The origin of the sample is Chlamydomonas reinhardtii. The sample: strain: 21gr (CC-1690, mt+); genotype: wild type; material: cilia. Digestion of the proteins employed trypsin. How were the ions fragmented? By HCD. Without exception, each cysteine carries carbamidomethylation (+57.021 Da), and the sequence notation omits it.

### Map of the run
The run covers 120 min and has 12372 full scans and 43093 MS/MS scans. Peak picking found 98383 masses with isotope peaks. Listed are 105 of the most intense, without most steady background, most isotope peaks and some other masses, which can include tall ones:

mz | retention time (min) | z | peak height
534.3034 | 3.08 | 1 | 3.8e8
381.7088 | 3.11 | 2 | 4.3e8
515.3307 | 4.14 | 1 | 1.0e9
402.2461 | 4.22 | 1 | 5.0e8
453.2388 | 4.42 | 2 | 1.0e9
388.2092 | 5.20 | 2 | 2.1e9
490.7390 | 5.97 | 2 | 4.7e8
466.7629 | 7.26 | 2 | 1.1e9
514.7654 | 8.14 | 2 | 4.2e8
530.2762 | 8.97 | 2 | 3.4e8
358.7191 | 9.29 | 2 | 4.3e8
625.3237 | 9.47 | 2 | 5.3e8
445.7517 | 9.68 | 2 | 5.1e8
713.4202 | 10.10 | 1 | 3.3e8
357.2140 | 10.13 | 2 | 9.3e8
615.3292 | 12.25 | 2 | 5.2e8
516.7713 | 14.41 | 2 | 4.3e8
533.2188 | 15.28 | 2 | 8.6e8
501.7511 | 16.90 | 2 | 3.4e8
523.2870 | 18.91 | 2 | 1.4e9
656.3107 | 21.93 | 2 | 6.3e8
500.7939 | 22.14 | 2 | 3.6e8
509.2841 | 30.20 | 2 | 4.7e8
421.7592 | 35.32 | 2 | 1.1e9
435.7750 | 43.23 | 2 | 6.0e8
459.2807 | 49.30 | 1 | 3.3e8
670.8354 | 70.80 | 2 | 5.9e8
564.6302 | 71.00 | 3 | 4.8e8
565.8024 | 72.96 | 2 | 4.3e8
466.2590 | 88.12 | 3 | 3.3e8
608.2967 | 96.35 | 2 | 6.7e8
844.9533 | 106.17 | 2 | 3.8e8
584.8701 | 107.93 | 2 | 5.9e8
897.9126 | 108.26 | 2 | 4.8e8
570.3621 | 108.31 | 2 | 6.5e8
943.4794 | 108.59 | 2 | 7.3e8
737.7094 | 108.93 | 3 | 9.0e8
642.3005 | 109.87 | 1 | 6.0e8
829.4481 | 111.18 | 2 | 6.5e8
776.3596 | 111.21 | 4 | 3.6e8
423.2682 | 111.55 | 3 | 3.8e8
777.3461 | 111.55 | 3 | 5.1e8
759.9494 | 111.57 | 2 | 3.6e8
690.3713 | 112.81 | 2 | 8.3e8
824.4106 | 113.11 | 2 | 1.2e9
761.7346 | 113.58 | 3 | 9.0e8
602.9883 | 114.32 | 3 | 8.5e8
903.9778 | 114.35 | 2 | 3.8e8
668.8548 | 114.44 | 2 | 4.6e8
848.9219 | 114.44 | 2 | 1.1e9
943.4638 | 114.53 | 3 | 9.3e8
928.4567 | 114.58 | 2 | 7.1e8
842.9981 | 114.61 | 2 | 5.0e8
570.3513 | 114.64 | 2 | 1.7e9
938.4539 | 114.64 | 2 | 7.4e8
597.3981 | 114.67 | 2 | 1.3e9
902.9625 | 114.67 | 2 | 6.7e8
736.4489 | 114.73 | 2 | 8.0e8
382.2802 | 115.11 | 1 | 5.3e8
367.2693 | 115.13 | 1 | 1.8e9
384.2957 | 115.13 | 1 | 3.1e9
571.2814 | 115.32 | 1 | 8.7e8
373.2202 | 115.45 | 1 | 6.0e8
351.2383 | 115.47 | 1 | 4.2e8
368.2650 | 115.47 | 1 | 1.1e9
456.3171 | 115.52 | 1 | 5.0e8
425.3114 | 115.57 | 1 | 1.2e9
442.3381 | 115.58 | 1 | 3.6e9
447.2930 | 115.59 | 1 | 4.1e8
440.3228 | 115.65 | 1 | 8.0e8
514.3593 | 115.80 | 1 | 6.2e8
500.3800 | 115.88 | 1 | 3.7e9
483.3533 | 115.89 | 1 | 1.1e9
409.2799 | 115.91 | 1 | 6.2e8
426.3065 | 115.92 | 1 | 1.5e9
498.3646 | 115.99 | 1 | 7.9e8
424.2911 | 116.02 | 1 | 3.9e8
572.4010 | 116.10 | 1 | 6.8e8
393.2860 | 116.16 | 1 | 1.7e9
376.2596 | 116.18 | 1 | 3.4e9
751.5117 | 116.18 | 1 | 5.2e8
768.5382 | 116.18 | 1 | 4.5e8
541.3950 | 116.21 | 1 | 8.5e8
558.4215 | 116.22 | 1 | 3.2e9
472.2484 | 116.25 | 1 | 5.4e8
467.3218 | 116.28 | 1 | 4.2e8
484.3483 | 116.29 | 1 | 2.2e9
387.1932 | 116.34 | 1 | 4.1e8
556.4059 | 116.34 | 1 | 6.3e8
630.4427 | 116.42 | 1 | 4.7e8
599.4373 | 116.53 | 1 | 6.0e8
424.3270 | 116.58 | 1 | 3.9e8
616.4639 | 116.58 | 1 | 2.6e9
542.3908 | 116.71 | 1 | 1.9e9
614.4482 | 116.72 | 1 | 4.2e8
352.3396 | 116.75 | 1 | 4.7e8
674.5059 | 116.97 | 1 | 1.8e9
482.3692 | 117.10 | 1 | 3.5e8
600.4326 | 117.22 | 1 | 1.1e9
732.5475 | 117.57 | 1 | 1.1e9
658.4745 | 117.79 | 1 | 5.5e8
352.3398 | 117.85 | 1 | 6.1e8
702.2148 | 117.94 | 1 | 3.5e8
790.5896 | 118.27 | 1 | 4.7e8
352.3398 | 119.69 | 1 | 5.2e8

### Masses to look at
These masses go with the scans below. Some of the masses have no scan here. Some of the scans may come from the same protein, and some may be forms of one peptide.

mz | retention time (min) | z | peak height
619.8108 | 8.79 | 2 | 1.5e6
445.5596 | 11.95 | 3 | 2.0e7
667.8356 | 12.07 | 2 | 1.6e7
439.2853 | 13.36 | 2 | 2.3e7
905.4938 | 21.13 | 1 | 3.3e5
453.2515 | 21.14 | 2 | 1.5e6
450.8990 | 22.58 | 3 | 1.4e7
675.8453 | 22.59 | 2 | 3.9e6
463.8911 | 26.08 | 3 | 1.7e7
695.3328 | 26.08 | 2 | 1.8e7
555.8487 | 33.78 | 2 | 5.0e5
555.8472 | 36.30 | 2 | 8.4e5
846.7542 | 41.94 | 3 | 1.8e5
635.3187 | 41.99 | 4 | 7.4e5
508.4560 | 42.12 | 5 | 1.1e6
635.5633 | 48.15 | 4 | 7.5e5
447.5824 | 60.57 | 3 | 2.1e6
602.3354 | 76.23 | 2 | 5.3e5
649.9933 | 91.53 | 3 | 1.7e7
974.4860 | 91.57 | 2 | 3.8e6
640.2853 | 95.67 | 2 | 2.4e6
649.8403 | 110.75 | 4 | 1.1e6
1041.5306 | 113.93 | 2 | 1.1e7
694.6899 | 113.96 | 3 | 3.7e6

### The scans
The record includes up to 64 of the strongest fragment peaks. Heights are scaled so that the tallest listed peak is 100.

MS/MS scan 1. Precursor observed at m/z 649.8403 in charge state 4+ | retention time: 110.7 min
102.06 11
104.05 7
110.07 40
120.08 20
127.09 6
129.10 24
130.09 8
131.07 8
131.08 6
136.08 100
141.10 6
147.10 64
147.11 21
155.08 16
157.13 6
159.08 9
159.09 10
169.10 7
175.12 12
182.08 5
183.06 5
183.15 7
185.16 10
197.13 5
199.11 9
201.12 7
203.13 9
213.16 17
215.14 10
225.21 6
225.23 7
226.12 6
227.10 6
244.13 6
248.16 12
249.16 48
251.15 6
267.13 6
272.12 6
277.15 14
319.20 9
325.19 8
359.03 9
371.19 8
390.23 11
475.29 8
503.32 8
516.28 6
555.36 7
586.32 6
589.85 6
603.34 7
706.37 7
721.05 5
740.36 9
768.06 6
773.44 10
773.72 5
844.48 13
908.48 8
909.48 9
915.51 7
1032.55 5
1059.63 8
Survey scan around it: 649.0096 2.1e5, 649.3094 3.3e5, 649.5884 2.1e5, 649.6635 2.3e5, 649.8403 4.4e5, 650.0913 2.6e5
Matched peaks:
| m/z | ion |
|---|---|
| 147.11 | y1 +K |
| 248.16 | y2 +T |
| 319.20 | y3 +A |
| 390.23 | y4 +A |
| 503.32 | y5 +I |
| 1059.63 | y11 |
| 721.05 | y20+++ |
| 773.72 | y22+++ +SA |
| 277.15 | b2 +LY |
| 129.10 | y1-H2O |
| 130.09 | y1-NH3 |
| 589.85 | y12-H2O++ |
| 249.16 | a2 |
| 226.12 | internal AAT-H2O |
| 244.13 | internal AAT |
| 102.06 | imm E |
| 110.07 | imm H |
| 136.08 | imm Y |
Hits:
* LYSANEDKDTVYHSGISLVIAATK via the M+1 peak (probable)
Protein: Cytoplasmic dynein 2 light intermediate chain 1 (D1BLIC, Q7XA07)

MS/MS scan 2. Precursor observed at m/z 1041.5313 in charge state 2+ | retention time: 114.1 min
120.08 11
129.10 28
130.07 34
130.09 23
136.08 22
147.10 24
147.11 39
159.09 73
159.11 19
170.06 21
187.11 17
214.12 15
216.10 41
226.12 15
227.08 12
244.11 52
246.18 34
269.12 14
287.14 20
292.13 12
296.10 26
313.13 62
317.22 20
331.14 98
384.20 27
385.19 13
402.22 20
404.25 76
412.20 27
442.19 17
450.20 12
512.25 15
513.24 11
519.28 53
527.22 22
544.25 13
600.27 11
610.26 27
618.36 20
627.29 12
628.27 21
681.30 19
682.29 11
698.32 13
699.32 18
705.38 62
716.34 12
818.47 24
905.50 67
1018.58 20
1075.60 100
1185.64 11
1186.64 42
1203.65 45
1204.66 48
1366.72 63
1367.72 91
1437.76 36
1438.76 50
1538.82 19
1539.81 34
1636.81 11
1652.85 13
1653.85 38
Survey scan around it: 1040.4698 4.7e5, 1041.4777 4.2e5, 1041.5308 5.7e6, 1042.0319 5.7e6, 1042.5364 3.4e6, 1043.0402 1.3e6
Matched peaks:
| m/z | ion |
|---|---|
| 147.11 | y1 +K |
| 246.18 | y2 +V |
| 317.22 | y3 +A |
| 404.25 | y4 +S |
| 519.28 | y5 +D |
| 705.38 | y7 +SV |
| 818.47 | y8 +L |
| 905.50 | y9 +S |
| 1018.58 | y10 +L |
| 1075.60 | y11 +G |
| 1203.65 | y12 +Q |
| 1366.72 | y13 +Y |
| 1437.76 | y14 +A |
| 1538.82 | y15 +T |
| 1652.85 | y16 +N |
| 244.11 | b2 +WG |
| 331.14 | b3 +S |
| 544.25 | b5 +VN |
| 716.34 | b7 +TA |
| 129.10 | y1-H2O |
| 130.09 | y1-NH3 |
| 1186.64 | y12-NH3 |
| 313.13 | b3-H2O |
| 412.20 | b4-H2O |
| 527.22 | b5-NH3 |
| 627.29 | b6-H2O |
| 628.27 | b6-NH3 |
| 698.32 | b7-H2O |
| 699.32 | b7-NH3 |
| 159.11 | internal SV-CO |
| 187.11 | internal SV |
| 214.12 | internal VN |
| 216.10 | internal NT |
| 269.12 | internal NTA-H2O |
| 287.14 | internal NTA |
| 292.13 | internal YQ |
| 450.20 | internal NTAY |
| 136.08 | imm Y |
| 159.09 | imm W |
| 1204.66 | y12 isotope |
| 1367.72 | y13 isotope |
| 1438.76 | y14 isotope |
| 1539.81 | y15 isotope |
Hits:
* WGSVNTAYQGLSLSVDSAVK (secure)
Protein: Uncharacterized protein (CHLRE_09g393954v5, A8J098)

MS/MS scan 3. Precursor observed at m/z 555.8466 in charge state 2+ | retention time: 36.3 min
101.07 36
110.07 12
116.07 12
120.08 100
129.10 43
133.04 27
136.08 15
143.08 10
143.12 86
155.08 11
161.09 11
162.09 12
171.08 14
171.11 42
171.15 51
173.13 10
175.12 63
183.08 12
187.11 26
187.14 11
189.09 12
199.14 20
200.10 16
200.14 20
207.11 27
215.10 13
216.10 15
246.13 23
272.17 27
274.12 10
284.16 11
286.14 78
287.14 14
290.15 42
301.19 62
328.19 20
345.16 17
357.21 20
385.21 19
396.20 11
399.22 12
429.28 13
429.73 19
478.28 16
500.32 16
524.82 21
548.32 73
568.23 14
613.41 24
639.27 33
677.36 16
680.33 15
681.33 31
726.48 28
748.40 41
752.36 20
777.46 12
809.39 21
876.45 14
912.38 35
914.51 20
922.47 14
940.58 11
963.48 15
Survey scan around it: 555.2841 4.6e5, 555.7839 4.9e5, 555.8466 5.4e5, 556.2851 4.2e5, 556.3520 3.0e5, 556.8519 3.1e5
Matched peaks:
| m/z | ion |
|---|---|
| 301.19 | y3 +PGK |
| 429.28 | y4 +K |
| 500.32 | y5 +A |
| 613.41 | y6 +L |
| 726.48 | y7 +I |
| 940.58 | y9 +DV |
| 171.11 | b2 +AV |
| 286.14 | b3 +D |
| 385.21 | b4 +V |
| 129.10 | y1-H2O |
| 187.11 | y2-NH3 |
| 284.16 | y3-NH3 |
| 143.12 | a2 |
| 357.21 | a4 |
| 328.19 | internal DVI |
Hits:
* AVDVILAKPGK (secure)
Protein: Uncharacterized protein (CHLRE_09g393954v5, A8J098)

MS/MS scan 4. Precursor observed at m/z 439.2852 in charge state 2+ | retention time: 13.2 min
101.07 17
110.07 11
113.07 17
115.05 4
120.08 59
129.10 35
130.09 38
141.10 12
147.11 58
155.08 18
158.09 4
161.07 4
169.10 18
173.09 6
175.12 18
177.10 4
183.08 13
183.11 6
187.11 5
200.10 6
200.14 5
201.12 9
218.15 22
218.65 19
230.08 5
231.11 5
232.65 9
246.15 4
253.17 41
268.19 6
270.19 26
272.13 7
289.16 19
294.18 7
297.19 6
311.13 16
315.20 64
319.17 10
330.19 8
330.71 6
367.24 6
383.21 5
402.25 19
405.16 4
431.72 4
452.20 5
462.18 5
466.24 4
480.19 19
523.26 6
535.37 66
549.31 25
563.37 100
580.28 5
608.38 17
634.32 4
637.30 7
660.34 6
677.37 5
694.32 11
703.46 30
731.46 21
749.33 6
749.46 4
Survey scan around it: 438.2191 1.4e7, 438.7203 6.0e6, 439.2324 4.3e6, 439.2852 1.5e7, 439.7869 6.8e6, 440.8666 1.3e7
Matched peaks:
| m/z | ion |
|---|---|
| 147.11 | y1 +K |
| 218.15 | y2 +A |
| 315.20 | y3 +P |
| 608.38 | y6 +PPV |
| 270.19 | b2 +IR |
| 367.24 | b3 +P |
| 232.65 | b4++ +P |
| 563.37 | b5 +V |
| 330.71 | b6++ +P |
| 731.46 | b7 +A |
| 129.10 | y1-H2O |
| 130.09 | y1-NH3 |
| 200.14 | y2-H2O |
| 201.12 | y2-NH3 |
| 297.19 | y3-H2O |
| 253.17 | b2-NH3 |
| 535.37 | a5 |
| 703.46 | a7 |
| 141.10 | internal PA-CO |
| 169.10 | internal PA |
| 294.18 | internal PPV |
Hits:
* IRPPVPAK (secure)
Protein: Uncharacterized protein (CHLRE_09g393954v5, A8J098)

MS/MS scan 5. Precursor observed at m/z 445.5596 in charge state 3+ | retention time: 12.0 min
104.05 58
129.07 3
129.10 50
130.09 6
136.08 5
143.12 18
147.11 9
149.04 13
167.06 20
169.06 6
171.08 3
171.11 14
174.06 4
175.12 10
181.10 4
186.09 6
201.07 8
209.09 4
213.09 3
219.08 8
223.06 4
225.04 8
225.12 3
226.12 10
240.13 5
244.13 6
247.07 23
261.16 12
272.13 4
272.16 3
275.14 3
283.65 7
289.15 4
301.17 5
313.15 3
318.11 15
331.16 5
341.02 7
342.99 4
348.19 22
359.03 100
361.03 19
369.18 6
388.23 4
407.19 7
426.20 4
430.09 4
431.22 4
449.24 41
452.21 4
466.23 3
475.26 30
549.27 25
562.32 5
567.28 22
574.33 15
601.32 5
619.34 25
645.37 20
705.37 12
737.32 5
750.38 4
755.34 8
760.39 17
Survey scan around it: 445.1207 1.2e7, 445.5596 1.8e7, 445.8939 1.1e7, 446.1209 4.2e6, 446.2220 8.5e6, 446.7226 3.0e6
Matched peaks:
| m/z | ion |
|---|---|
| 147.11 | y1 +K |
| 348.19 | y3 +SN |
| 449.24 | y4 +T |
| 225.12 | y4++ |
| 562.32 | y5 +L |
| 619.34 | y6 +G |
| 750.38 | y7 +M |
| 129.10 | y1-H2O |
| 130.09 | y1-NH3 |
| 244.13 | y2-NH3 |
| 331.16 | y3-NH3 |
| 431.22 | y4-H2O |
| 601.32 | y6-H2O |
| 301.17 | y6-H2O++ |
| 369.18 | b3-H2O |
| 466.23 | b4-H2O |
| 567.28 | b5-H2O |
| 755.34 | b7-H2O |
| 272.16 | internal GLT |
| 104.05 | imm M |
Hits:
* EEKPTMGLTSNK (secure)
Protein: Uncharacterized protein (CHLRE_09g393954v5, A8J098)

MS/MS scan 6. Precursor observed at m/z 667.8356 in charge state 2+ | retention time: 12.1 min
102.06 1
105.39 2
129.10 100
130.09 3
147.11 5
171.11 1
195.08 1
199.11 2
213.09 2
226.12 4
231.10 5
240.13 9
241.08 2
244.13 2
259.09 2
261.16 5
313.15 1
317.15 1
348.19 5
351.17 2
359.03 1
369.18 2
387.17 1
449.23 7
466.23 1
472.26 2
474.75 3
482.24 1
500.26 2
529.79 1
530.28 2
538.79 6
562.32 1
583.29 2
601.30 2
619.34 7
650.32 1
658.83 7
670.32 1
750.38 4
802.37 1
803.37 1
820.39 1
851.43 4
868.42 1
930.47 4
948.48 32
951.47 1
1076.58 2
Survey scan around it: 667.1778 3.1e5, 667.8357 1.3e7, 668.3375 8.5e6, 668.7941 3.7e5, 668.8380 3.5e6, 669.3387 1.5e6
Same neutral mass as scan 5, in a different charge state and at about the same time. The peaks in common include that scan's y1, y3, y4, y5, y6 and y7.
Matched peaks:
| m/z | ion |
|---|---|
| 147.11 | y1 +K |
| 261.16 | y2 +N |
| 348.19 | y3 +S |
| 449.23 | y4 +T |
| 562.32 | y5 +L |
| 619.34 | y6 +G |
| 750.38 | y7 +M |
| 851.43 | y8 +T |
| 948.48 | y9 +P |
| 474.75 | y9++ |
| 1076.58 | y10 +K |
| 538.79 | y10++ |
| 259.09 | b2 +EE |
| 129.10 | y1-H2O |
| 130.09 | y1-NH3 |
| 244.13 | y2-NH3 |
| 930.47 | y9-H2O |
| 529.79 | y10-H2O++ |
| 530.28 | y10-NH3++ |
| 241.08 | b2-H2O |
| 369.18 | b3-H2O |
| 466.23 | b4-H2O |
| 868.42 | b8-H2O |
| 102.06 | a1 |
| 231.10 | a2 |
| 658.83 | precursor-H2O++ |
| 171.11 | internal GL |
| 199.11 | internal PT |
| 601.30 | internal PTMGLT |
Hits:
* EEKPTMGLTSNK (secure)
Protein: Uncharacterized protein (CHLRE_09g393954v5, A8J098)

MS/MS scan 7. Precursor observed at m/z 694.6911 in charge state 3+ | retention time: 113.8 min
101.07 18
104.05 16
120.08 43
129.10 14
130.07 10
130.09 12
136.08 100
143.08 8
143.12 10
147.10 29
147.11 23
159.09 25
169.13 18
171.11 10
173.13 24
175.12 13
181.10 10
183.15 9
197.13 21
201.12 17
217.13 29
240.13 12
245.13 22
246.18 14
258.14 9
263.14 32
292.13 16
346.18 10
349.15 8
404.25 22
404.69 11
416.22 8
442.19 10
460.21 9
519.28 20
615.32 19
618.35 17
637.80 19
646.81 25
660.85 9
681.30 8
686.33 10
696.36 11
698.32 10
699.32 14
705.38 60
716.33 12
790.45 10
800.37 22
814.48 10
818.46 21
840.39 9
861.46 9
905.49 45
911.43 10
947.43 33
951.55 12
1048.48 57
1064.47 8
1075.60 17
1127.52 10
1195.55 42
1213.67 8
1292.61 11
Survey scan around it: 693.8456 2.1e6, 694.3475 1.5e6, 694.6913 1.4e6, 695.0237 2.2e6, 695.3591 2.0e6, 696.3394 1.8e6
Same neutral mass as scan 2, at another charge and at about the same time. Recurring here: scan 2's y1, y2, y4, y5, y7, y8, y9 and y11.
Matched peaks:
| m/z | ion |
|---|---|
| 147.11 | y1 +K |
| 246.18 | y2 +V |
| 404.25 | y4 +SA |
| 519.28 | y5 +D |
| 618.35 | y6 +V |
| 705.38 | y7 +S |
| 818.46 | y8 +L |
| 905.49 | y9 +S |
| 1075.60 | y11 +GL |
| 716.33 | b7 |
| 129.10 | y1-H2O |
| 130.09 | y1-NH3 |
| 698.32 | b7-H2O |
| 240.13 | internal GLS-H2O |
| 258.14 | internal GLS |
| 349.15 | internal YQG |
| 101.07 | imm Q |
| 136.08 | imm Y |
| 159.09 | imm W |
Hits:
* WGSVNTAYQGLSLSVDSAVK (secure)
Protein: Uncharacterized protein (CHLRE_09g393954v5, A8J098)

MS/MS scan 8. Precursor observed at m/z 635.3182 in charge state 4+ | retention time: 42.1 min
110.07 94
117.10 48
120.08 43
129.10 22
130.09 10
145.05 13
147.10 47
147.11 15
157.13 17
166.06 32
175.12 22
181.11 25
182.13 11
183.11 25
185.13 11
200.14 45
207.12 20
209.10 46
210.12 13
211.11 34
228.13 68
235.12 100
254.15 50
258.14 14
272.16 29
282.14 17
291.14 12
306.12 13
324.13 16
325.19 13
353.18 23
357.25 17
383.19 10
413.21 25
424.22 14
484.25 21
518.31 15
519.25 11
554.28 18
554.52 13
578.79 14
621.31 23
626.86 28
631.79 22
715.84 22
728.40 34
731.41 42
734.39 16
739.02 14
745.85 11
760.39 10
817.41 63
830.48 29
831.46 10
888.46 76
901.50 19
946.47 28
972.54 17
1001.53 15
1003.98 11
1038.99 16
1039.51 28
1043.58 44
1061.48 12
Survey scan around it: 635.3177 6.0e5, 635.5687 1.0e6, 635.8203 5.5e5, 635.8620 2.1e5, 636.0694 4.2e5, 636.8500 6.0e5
Matched peaks:
| m/z | ion |
|---|---|
| 147.11 | y1 +K |
| 413.21 | y3 +HE |
| 484.25 | y4 +A |
| 621.31 | y5 +H |
| 734.39 | y6 +L |
| 1038.99 | y20++ |
| 228.13 | b2 +VQ |
| 325.19 | b3 +P |
| 383.19 | b7++ |
| 129.10 | y1-H2O |
| 130.09 | y1-NH3 |
| 258.14 | y2-H2O |
| 210.12 | b2-H2O |
| 211.11 | b2-NH3 |
| 200.14 | a2 |
| 110.07 | imm H |
| 120.08 | imm F |
Hits:
* VQPHATMGRPDGANGPAFLHAHEK (probable)
Protein: Uncharacterized protein (CHLRE_09g393954v5, A8J098)

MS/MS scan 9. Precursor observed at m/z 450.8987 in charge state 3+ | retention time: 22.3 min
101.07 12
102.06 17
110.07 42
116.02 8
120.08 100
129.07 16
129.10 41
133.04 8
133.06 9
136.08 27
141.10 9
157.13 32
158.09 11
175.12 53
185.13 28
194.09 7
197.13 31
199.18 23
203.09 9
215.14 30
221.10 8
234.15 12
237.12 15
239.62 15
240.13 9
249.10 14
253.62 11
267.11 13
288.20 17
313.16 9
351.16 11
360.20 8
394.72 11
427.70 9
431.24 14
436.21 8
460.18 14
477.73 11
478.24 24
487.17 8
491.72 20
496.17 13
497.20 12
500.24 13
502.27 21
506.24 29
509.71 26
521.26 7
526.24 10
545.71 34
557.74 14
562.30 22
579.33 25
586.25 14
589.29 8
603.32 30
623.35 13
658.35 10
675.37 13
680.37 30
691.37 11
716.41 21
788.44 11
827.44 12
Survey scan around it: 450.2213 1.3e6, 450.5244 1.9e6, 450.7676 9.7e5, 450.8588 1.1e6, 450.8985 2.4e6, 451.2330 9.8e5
Matched peaks:
| m/z | ion |
|---|---|
| 175.12 | y1 +R |
| 288.20 | y2 +L |
| 579.33 | y4 +QY |
| 680.37 | y5 +T |
| 827.44 | y6 +F |
| 158.09 | y1-NH3 |
| 562.30 | y4-NH3 |
| 240.13 | b2-H2O |
| 506.24 | b4-H2O |
| 253.62 | b4-H2O++ |
| 102.06 | a1 |
| 101.07 | imm Q |
| 110.07 | imm H |
| 120.08 | imm F |
| 136.08 | imm Y |
Hits:
* EKEHFTQYLR (secure)
Protein: Uncharacterized protein (CHLRE_09g393954v5, A8J098)

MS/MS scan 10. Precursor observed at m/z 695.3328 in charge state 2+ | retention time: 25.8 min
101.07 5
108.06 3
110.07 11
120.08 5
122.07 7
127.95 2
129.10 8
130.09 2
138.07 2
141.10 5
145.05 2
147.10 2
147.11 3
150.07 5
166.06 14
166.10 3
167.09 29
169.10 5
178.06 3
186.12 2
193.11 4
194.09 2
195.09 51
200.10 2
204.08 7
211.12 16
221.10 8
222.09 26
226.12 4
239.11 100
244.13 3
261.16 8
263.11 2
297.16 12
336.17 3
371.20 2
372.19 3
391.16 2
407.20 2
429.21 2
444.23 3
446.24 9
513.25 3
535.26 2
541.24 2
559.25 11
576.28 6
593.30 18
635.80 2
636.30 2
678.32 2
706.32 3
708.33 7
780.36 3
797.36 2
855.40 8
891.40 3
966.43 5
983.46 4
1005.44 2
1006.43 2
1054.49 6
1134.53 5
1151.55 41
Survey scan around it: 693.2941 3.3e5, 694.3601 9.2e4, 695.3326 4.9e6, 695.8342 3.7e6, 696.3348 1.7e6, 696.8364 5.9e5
Matched peaks:
| m/z | ion |
|---|---|
| 147.11 | y1 +K |
| 261.16 | y2 +N |
| 446.24 | y4 +GQ |
| 593.30 | y5 +F |
| 708.33 | y6 +D |
| 855.40 | y7 +F |
| 983.46 | y8 +Q |
| 1054.49 | y9 +A |
| 1151.55 | y10 +P |
| 576.28 | y10++ |
| 239.11 | b2 +TH |
| 336.17 | b3 +P |
| 407.20 | b4 +A |
| 535.26 | b5 +Q |
| 797.36 | b7 +FD |
| 129.10 | y1-H2O |
| 130.09 | y1-NH3 |
| 244.13 | y2-NH3 |
| 371.20 | y3-H2O |
| 372.19 | y3-NH3 |
| 429.21 | y4-NH3 |
| 966.43 | y8-NH3 |
| 1134.53 | y10-NH3 |
| 635.80 | y11-H2O++ |
| 221.10 | b2-H2O |
| 211.12 | a2 |
| 141.10 | internal PA-CO |
| 169.10 | internal PA |
| 200.10 | internal AQ |
| 297.16 | internal PAQ |
| 391.16 | internal QFD |
| 559.25 | internal PAQFD |
| 706.32 | internal PAQFDF |
| 101.07 | imm Q |
| 110.07 | imm H |
| 120.08 | imm F |
| 636.30 | y11-H2O++ isotope |
Hits:
* THPAQFDFGQNK (secure)
Protein: Uncharacterized protein (CHLRE_09g393954v5, A8J098)

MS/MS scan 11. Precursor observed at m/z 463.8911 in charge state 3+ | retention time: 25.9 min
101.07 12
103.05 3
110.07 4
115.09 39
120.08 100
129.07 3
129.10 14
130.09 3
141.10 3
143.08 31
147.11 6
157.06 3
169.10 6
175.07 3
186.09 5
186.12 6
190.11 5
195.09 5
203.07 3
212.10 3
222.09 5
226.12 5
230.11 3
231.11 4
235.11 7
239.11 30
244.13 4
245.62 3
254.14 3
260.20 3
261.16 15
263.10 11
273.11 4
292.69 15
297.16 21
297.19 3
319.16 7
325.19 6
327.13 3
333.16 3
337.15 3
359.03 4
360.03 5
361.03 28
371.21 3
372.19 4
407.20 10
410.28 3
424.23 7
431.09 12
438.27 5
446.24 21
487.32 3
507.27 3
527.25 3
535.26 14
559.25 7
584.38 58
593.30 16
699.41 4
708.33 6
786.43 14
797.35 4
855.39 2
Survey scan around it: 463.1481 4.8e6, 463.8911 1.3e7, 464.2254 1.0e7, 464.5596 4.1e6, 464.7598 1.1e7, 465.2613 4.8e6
The same neutral mass as scan 10, at another charge and at about the same time. Recurring here: scan 10's b5, b7, y1, y2, y4, y5, y6 and y7.
Matched peaks:
| m/z | ion |
|---|---|
| 147.11 | y1 +K |
| 261.16 | y2 +N |
| 446.24 | y4 +GQ |
| 593.30 | y5 +F |
| 297.16 | y5++ |
| 708.33 | y6 +D |
| 855.39 | y7 +F |
| 239.11 | b2 +TH |
| 407.20 | b4 +PA |
| 535.26 | b5 +Q |
| 797.35 | b7 +FD |
| 129.10 | y1-H2O |
| 130.09 | y1-NH3 |
| 244.13 | y2-NH3 |
| 371.21 | y3-H2O |
| 372.19 | y3-NH3 |
| 333.16 | b6-NH3++ |
| 507.27 | a5 |
| 141.10 | internal PA-CO |
| 169.10 | internal PA |
| 186.09 | internal GQ |
| 235.11 | internal FD-CO |
| 263.10 | internal FD |
| 559.25 | internal PAQFD |
| 101.07 | imm Q |
| 110.07 | imm H |
| 120.08 | imm F |
Hits:
* THPAQFDFGQNK (secure)
Protein: Uncharacterized protein (CHLRE_09g393954v5, A8J098)
Further peaks fit a co-eluting peptide: AASDPGGLLK (2+), giving b2 143.08, b3 230.11, y2 260.20, y5 487.32, y6 584.38, y7 699.41, y8 786.43

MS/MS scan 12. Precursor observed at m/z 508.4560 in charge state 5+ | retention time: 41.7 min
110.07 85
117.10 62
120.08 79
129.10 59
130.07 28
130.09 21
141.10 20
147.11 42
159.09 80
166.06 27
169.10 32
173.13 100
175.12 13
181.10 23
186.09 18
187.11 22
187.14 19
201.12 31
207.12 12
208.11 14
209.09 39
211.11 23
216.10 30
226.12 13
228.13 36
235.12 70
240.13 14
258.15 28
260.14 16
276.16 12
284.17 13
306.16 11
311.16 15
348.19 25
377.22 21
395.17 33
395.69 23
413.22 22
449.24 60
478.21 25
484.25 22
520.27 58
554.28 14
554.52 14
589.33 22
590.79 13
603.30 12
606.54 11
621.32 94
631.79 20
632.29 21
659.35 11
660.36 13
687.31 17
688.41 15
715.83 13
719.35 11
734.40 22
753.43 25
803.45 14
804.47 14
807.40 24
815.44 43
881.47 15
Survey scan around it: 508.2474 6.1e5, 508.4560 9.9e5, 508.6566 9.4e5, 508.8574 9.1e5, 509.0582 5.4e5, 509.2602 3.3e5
The same neutral mass as scan 8, at another charge and at about the same time. Recurring here: that scan's b2, y1, y3, y4, y5 and y6.
Matched peaks:
| m/z | ion |
|---|---|
| 147.11 | y1 +K |
| 276.16 | y2 +E |
| 413.22 | y3 +H |
| 484.25 | y4 +A |
| 621.32 | y5 +H |
| 311.16 | y5++ |
| 734.40 | y6 +L |
| 881.47 | y7 +F |
| 228.13 | b2 +VQ |
| 129.10 | y1-H2O |
| 130.09 | y1-NH3 |
| 258.15 | y2-H2O |
| 603.30 | y5-H2O |
| 211.11 | b2-NH3 |
| 226.12 | internal GPA |
| 306.16 | internal PHA |
| 110.07 | imm H |
| 120.08 | imm F |
Hits:
* VQPHATMGRPDGANGPAFLHAHEK (probable)
Protein: Uncharacterized protein (CHLRE_09g393954v5, A8J098)

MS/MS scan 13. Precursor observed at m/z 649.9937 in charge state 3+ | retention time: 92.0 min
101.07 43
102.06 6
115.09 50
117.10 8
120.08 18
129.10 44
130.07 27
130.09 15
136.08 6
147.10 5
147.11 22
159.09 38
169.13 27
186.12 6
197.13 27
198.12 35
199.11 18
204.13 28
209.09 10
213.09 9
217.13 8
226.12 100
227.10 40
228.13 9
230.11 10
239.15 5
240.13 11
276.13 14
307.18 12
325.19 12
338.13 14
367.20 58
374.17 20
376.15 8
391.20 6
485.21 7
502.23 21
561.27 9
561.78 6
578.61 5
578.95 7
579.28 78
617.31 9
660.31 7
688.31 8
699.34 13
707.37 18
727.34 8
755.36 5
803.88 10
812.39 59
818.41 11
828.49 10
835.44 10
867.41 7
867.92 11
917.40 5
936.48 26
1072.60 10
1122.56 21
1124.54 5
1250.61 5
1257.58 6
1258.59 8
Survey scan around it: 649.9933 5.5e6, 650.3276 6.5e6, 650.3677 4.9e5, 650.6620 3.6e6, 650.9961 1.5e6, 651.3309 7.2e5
Matched peaks:
| m/z | ion |
|---|---|
| 147.11 | y1 +K |
| 204.13 | y2 +G |
| 367.20 | y3 +Y |
| 579.28 | y5 +PD |
| 707.37 | y6 +K |
| 835.44 | y7 +Q |
| 936.48 | y8 +T |
| 1122.56 | y9 +W |
| 561.78 | y9++ |
| 1250.61 | y10 +Q |
| 699.34 | y11++ +F |
| 812.39 | y13++ +PE |
| 197.13 | b2 +VP |
| 325.19 | b3 +Q |
| 129.10 | y1-H2O |
| 130.09 | y1-NH3 |
| 186.12 | y2-H2O |
| 561.27 | y5-H2O |
| 818.41 | y7-NH3 |
| 617.31 | y10-NH3++ |
| 755.36 | y12-NH3++ |
| 803.88 | y13-NH3++ |
| 867.41 | y14-H2O++ |
| 867.92 | y14-NH3++ |
| 307.18 | b3-H2O |
| 169.13 | a2 |
| 198.12 | internal PQ-CO |
| 199.11 | internal PE-CO |
| 209.09 | internal PE-H2O |
| 213.09 | internal PD |
| 226.12 | internal PQ |
| 227.10 | internal PE |
| 230.11 | internal TQ |
| 276.13 | internal FQ |
| 374.17 | internal PEF |
| 376.15 | internal PDY |
| 502.23 | internal QPEF |
| 688.31 | internal PEFQW |
| 727.34 | internal PQPEFQ |
| 101.07 | imm Q |
| 102.06 | imm E |
| 120.08 | imm F |
| 136.08 | imm Y |
| 159.09 | imm W |
Hits:
* VPQPEFQWTQKPDYGK (secure)
Protein: Uncharacterized protein (CHLRE_09g393954v5, A8J098)

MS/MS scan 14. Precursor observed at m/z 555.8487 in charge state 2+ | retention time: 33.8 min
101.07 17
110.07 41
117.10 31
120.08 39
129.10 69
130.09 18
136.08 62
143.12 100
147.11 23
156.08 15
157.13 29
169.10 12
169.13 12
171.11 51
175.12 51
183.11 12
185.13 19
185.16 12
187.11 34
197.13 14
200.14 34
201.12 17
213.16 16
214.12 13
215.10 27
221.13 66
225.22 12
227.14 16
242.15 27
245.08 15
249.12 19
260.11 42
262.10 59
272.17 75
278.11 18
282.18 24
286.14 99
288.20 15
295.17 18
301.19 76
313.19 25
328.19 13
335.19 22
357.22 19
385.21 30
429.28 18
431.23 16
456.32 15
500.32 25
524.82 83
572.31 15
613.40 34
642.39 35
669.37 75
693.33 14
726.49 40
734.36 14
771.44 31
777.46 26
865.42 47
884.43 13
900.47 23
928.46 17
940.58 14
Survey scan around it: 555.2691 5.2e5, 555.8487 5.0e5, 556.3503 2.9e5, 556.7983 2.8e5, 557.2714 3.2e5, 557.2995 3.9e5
Same precursor as scan 3, but 2 min earlier. Shared peaks include that scan's b3, b4, y3, y4, y5, y6, y7 and y9.
Matched peaks:
| m/z | ion |
|---|---|
| 147.11 | y1 +K |
| 301.19 | y3 +PG |
| 429.28 | y4 +K |
| 500.32 | y5 +A |
| 613.40 | y6 +L |
| 726.49 | y7 +I |
| 940.58 | y9 +DV |
| 171.11 | b2 +AV |
| 286.14 | b3 +D |
| 385.21 | b4 +V |
| 129.10 | y1-H2O |
| 130.09 | y1-NH3 |
| 187.11 | y2-NH3 |
| 242.15 | y5-NH3++ |
| 143.12 | a2 |
| 357.22 | a4 |
| 328.19 | internal DVI |
Hits:
* AVDVILAKPGK (secure)
Protein: Uncharacterized protein (CHLRE_09g393954v5, A8J098)

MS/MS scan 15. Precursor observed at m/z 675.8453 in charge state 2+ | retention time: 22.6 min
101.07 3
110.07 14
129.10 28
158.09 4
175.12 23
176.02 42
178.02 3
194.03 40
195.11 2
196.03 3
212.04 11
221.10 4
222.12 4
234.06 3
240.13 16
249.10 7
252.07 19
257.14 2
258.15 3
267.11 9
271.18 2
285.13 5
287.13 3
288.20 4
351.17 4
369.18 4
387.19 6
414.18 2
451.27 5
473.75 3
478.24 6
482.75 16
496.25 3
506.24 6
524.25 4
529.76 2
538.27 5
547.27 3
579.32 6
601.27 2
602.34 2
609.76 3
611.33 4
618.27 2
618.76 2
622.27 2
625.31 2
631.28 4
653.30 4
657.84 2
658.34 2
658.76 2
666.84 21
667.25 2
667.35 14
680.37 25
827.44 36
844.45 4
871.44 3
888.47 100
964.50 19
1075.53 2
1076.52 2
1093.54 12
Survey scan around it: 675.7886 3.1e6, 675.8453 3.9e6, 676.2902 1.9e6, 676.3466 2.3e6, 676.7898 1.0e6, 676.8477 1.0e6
The same neutral mass as scan 9, at another charge and at about the same time. The peaks in common include that scan's y1, y2, y4, y5 and y6.
Matched peaks:
| m/z | ion |
|---|---|
| 175.12 | y1 +R |
| 288.20 | y2 +L |
| 451.27 | y3 +Y |
| 579.32 | y4 +Q |
| 680.37 | y5 +T |
| 827.44 | y6 +F |
| 964.50 | y7 +H |
| 482.75 | y7++ |
| 1093.54 | y8 +E |
| 547.27 | y8++ |
| 611.33 | y9++ +K |
| 258.15 | b2 +EK |
| 387.19 | b3 +E |
| 524.25 | b4 +H |
| 158.09 | y1-NH3 |
| 271.18 | y2-NH3 |
| 473.75 | y7-H2O++ |
| 1075.53 | y8-H2O |
| 1076.52 | y8-NH3 |
| 538.27 | y8-H2O++ |
| 240.13 | b2-H2O |
| 369.18 | b3-H2O |
| 506.24 | b4-H2O |
| 653.30 | b5-H2O |
| 496.25 | a4 |
| 666.84 | precursor-H2O++ |
| 249.10 | internal EH-H2O |
| 257.14 | internal HF-CO |
| 267.11 | internal EH |
| 285.13 | internal HF |
| 414.18 | internal EHF |
| 101.07 | imm Q |
| 110.07 | imm H |
Hits:
* EKEHFTQYLR (secure)
Protein: Uncharacterized protein (CHLRE_09g393954v5, A8J098)

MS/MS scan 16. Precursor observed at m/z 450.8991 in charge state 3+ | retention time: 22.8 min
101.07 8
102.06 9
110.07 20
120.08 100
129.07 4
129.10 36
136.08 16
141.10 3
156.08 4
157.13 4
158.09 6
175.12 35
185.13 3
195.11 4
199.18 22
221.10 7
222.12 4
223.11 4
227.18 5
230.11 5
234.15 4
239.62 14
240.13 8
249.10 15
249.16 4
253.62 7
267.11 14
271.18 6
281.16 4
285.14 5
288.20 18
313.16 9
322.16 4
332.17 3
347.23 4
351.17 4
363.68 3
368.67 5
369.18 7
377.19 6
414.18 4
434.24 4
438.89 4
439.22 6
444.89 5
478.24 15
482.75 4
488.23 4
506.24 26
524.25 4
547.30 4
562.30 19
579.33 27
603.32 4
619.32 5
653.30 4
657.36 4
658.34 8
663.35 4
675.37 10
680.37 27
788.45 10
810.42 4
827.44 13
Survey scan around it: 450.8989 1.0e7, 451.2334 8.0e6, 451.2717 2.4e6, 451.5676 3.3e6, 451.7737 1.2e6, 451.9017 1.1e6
Same neutral mass as scan 15, in a different charge state and at about the same time. Recurring here: that scan's b4, y1, y2, y4, y5, y6 and y7++.
Matched peaks:
| m/z | ion |
|---|---|
| 175.12 | y1 +R |
| 288.20 | y2 +L |
| 579.33 | y4 +QY |
| 680.37 | y5 +T |
| 827.44 | y6 +F |
| 482.75 | y7++ +H |
| 524.25 | b4 |
| 158.09 | y1-NH3 |
| 271.18 | y2-NH3 |
| 434.24 | y3-NH3 |
| 562.30 | y4-NH3 |
| 663.35 | y5-NH3 |
| 332.17 | y5-NH3++ |
| 240.13 | b2-H2O |
| 369.18 | b3-H2O |
| 506.24 | b4-H2O |
| 253.62 | b4-H2O++ |
| 653.30 | b5-H2O |
| 102.06 | a1 |
| 444.89 | precursor-H2O+++ |
| 230.11 | internal TQ |
| 249.10 | internal EH-H2O |
| 267.11 | internal EH |
| 285.14 | internal HF |
| 414.18 | internal EHF |
| 101.07 | imm Q |
| 110.07 | imm H |
| 120.08 | imm F |
| 136.08 | imm Y |
Hits:
* EKEHFTQYLR (secure)
Protein: Uncharacterized protein (CHLRE_09g393954v5, A8J098)

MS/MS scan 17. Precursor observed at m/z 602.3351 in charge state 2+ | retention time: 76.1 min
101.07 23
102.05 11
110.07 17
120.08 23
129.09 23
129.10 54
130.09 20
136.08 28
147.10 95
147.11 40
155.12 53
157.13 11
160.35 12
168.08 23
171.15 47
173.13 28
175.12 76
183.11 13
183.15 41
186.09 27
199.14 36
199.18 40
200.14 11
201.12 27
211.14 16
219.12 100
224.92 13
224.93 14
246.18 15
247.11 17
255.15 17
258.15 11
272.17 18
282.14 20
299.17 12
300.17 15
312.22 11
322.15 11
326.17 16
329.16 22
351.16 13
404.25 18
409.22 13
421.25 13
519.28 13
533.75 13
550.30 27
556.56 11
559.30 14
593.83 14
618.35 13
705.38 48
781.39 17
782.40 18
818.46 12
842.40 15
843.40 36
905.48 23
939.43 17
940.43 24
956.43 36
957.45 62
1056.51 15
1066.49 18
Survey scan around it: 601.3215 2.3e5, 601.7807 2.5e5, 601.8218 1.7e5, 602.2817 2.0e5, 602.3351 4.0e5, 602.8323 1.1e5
Relative to scan 2, the neutral mass is about 878.39 Da lighter. Shared peaks include scan 2's y1, y2, y4, y5, y7, y8 and y9.
Matched peaks:
| m/z | ion |
|---|---|
| 147.11 | y1 +K |
| 246.18 | y2 +V |
| 404.25 | y4 +SA |
| 519.28 | y5 +D |
| 618.35 | y6 +V |
| 705.38 | y7 +S |
| 818.46 | y8 +L |
| 905.48 | y9 +S |
| 186.09 | b2 +QG |
| 299.17 | b3 +L |
| 129.10 | y1-H2O |
| 130.09 | y1-NH3 |
| 168.08 | b2-H2O |
| 282.14 | b3-NH3 |
| 782.40 | b8-H2O |
| 101.07 | a1 |
| 593.83 | precursor-NH3++ |
| 258.15 | internal GLS |
Hits:
* QGLSLSVDSAVK (secure)
Protein: Uncharacterized protein (CHLRE_09g393954v5, A8J098)

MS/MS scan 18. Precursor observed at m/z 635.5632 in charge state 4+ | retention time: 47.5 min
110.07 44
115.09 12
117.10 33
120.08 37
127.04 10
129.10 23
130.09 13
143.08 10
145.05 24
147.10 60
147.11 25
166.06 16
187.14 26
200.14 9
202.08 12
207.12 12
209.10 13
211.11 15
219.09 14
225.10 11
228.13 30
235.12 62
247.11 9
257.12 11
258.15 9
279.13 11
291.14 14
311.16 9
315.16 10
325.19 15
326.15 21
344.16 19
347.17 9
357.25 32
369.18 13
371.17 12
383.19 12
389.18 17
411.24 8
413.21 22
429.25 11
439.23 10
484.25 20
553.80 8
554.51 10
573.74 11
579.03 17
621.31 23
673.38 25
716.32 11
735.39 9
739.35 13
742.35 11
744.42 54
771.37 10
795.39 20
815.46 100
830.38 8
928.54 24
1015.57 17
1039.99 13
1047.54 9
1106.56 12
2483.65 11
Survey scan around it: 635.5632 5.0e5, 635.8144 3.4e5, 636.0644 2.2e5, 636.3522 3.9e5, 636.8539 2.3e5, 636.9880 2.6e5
Relative to scan 8, the neutral mass is about 0.98 Da heavier. Shared peaks include that scan's b2, b3, b7++, y1, y3, y4 and y5.
Matched peaks:
| m/z | ion |
|---|---|
| 147.11 | y1 +K |
| 413.21 | y3 +HE |
| 484.25 | y4 +A |
| 621.31 | y5 +H |
| 311.16 | y5++ |
| 1106.56 | y10 |
| 553.80 | y10++ |
| 554.51 | y21++++ |
| 771.37 | y22+++ +P |
| 228.13 | b2 +VQ |
| 325.19 | b3 +P |
| 383.19 | b7++ |
| 129.10 | y1-H2O |
| 130.09 | y1-NH3 |
| 258.15 | y2-H2O |
| 211.11 | b2-NH3 |
| 200.14 | a2 |
| 429.25 | internal PAFL |
| 110.07 | imm H |
| 120.08 | imm F |
Hits:
* VQPHATMGRPDGAN[Deamidated]GPAFLHAHEK (favoured)
Protein: Uncharacterized protein (CHLRE_09g393954v5, A8J098), if the peptide is right

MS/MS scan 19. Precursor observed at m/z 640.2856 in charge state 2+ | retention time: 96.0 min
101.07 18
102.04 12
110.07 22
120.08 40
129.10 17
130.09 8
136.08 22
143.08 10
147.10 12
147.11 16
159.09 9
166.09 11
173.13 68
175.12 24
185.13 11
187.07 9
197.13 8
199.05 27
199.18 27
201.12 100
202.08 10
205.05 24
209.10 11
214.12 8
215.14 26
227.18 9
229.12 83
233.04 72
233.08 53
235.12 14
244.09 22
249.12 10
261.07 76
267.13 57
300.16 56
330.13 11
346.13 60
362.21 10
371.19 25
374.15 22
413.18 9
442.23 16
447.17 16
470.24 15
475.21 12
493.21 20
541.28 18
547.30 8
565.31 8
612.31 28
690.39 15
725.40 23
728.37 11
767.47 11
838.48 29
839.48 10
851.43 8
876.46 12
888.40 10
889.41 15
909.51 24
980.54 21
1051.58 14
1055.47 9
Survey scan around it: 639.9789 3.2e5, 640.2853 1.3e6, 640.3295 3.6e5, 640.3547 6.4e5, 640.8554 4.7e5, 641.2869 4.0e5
Matched peaks:
| m/z | ion |
|---|---|
| 175.12 | y1 +R |
| 565.31 | y5 |
| 728.37 | y6 +Y |
| 888.40 | y7 +C |
| 244.09 | b3 +GDA |
| 547.30 | y5-H2O |
| 120.08 | imm F |
| 136.08 | imm Y |
| 889.41 | y7 isotope |
Hits:
* GDAFCYFVGSR via the M+1 peak (favoured)
Protein: Cytoplasmic dynein 2 light intermediate chain 1 (D1BLIC, Q7XA07), if the peptide is right

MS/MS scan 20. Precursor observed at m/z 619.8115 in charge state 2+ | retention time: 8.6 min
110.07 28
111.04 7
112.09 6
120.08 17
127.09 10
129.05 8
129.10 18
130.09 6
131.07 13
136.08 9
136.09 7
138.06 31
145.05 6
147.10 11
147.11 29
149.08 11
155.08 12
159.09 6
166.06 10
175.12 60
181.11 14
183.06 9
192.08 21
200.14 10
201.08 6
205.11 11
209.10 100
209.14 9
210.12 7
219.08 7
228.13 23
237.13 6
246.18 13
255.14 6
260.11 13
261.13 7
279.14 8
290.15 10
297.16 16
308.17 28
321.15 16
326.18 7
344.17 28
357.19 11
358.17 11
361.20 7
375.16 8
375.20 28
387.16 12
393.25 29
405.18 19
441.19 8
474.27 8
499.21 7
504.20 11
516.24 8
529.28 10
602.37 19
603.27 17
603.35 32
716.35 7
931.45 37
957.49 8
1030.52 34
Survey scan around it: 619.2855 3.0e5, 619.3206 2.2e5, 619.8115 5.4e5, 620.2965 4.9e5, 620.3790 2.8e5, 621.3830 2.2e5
Matched peaks:
| m/z | ion |
|---|---|
| 175.12 | y1 +R |
| 290.15 | y2 +D |
| 516.24 | y4 +PE |
| 603.27 | y5 +S |
| 716.35 | y6 +L |
| 931.45 | y8 +SQ |
| 1030.52 | y9 +V |
| 209.10 | b2 +AH |
| 308.17 | b3 +V |
| 499.21 | y4-NH3 |
| 181.11 | a2 |
| 110.07 | imm H |
| 112.09 | imm R-NH3 |
Hits:
* AHVSQLSPEDR (secure)
Protein: Uncharacterized protein (CHLRE_09g393954v5, A8J098)

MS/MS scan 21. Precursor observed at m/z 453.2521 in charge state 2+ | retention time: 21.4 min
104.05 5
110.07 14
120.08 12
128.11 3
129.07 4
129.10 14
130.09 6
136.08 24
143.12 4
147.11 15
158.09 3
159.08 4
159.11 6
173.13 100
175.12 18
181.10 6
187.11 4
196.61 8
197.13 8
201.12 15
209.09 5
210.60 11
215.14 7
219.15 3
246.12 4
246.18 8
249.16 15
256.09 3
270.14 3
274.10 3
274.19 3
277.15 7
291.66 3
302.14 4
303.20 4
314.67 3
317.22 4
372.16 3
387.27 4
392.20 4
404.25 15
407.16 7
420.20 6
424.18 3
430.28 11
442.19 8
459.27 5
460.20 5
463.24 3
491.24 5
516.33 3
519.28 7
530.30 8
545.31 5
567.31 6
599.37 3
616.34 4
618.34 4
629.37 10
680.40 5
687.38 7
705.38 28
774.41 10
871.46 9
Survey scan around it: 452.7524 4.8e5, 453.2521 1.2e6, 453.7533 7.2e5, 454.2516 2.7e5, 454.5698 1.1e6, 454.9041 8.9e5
Relative to scan 17, this peptide measures about 298.17 Da lighter. The peaks in common include scan 17's y1, y2, y4, y5, y6 and y7.
Matched peaks:
| m/z | ion |
|---|---|
| 147.11 | y1 +K |
| 246.18 | y2 +V |
| 317.22 | y3 +A |
| 404.25 | y4 +S |
| 519.28 | y5 +D |
| 618.34 | y6 +V |
| 705.38 | y7 +S |
| 201.12 | b2 +SL |
| 129.10 | y1-H2O |
| 130.09 | y1-NH3 |
| 270.14 | b3-H2O |
| 173.13 | a2 |
| 256.09 | internal DSA-H2O |
| 274.10 | internal DSA |
| 302.14 | internal SVD |
Hits:
* SLSVDSAVK (secure)
Protein: Uncharacterized protein (CHLRE_09g393954v5, A8J098)

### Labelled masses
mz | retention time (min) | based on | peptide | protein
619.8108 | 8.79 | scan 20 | AHVSQLSPEDR | Uncharacterized protein (A8J098)
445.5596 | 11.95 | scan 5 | EEKPTMGLTSNK | Uncharacterized protein (A8J098)
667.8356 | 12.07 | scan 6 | EEKPTMGLTSNK | Uncharacterized protein (A8J098)
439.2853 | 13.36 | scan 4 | IRPPVPAK | Uncharacterized protein (A8J098)
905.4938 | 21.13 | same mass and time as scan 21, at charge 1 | SLSVDSAVK | Uncharacterized protein (A8J098)
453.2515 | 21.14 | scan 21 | SLSVDSAVK | Uncharacterized protein (A8J098)
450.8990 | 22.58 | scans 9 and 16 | EKEHFTQYLR | Uncharacterized protein (A8J098)
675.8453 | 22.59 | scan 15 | EKEHFTQYLR | Uncharacterized protein (A8J098)
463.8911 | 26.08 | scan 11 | THPAQFDFGQNK | Uncharacterized protein (A8J098)
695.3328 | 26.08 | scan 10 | THPAQFDFGQNK | Uncharacterized protein (A8J098)
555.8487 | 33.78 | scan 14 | AVDVILAKPGK | Uncharacterized protein (A8J098)
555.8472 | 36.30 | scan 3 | AVDVILAKPGK | Uncharacterized protein (A8J098)
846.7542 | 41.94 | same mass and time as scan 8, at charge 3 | VQPHATMGRPDGANGPAFLHAHEK | Uncharacterized protein (A8J098)
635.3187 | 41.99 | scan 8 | VQPHATMGRPDGANGPAFLHAHEK | Uncharacterized protein (A8J098)
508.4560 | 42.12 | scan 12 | VQPHATMGRPDGANGPAFLHAHEK | Uncharacterized protein (A8J098)
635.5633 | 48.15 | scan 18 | VQPHATMGRPDGAN[Deamidated]GPAFLHAHEK (uncertain) | Uncharacterized protein (A8J098), if the peptide is right
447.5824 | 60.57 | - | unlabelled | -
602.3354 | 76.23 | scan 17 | QGLSLSVDSAVK | Uncharacterized protein (A8J098)
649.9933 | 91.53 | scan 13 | VPQPEFQWTQKPDYGK | Uncharacterized protein (A8J098)
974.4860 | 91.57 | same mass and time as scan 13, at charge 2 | VPQPEFQWTQKPDYGK | Uncharacterized protein (A8J098)
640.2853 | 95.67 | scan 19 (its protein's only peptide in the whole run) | GDAFCYFVGSR via the M+1 peak (uncertain) | D1BLIC, if the peptide is right (rests on one peptide)
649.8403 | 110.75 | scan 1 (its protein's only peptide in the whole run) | LYSANEDKDTVYHSGISLVIAATK via the M+1 peak | D1BLIC (rests on one peptide)
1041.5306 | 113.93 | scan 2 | WGSVNTAYQGLSLSVDSAVK | Uncharacterized protein (A8J098)
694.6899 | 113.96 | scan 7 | WGSVNTAYQGLSLSVDSAVK | Uncharacterized protein (A8J098)

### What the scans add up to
- Scans 2, 3, 4, 5, 6, 7, 8, 9, 10, 11, 12, 13, 14, 15, 16, 17, 20 and 21: 11 peptides of Uncharacterized protein (CHLRE_09g393954v5, A8J098). These scans cover residues 31-66, 83-102, 109-135, 150-159, 168-178 and 189-208 of its 240 residues. Scan 18 may belong here too.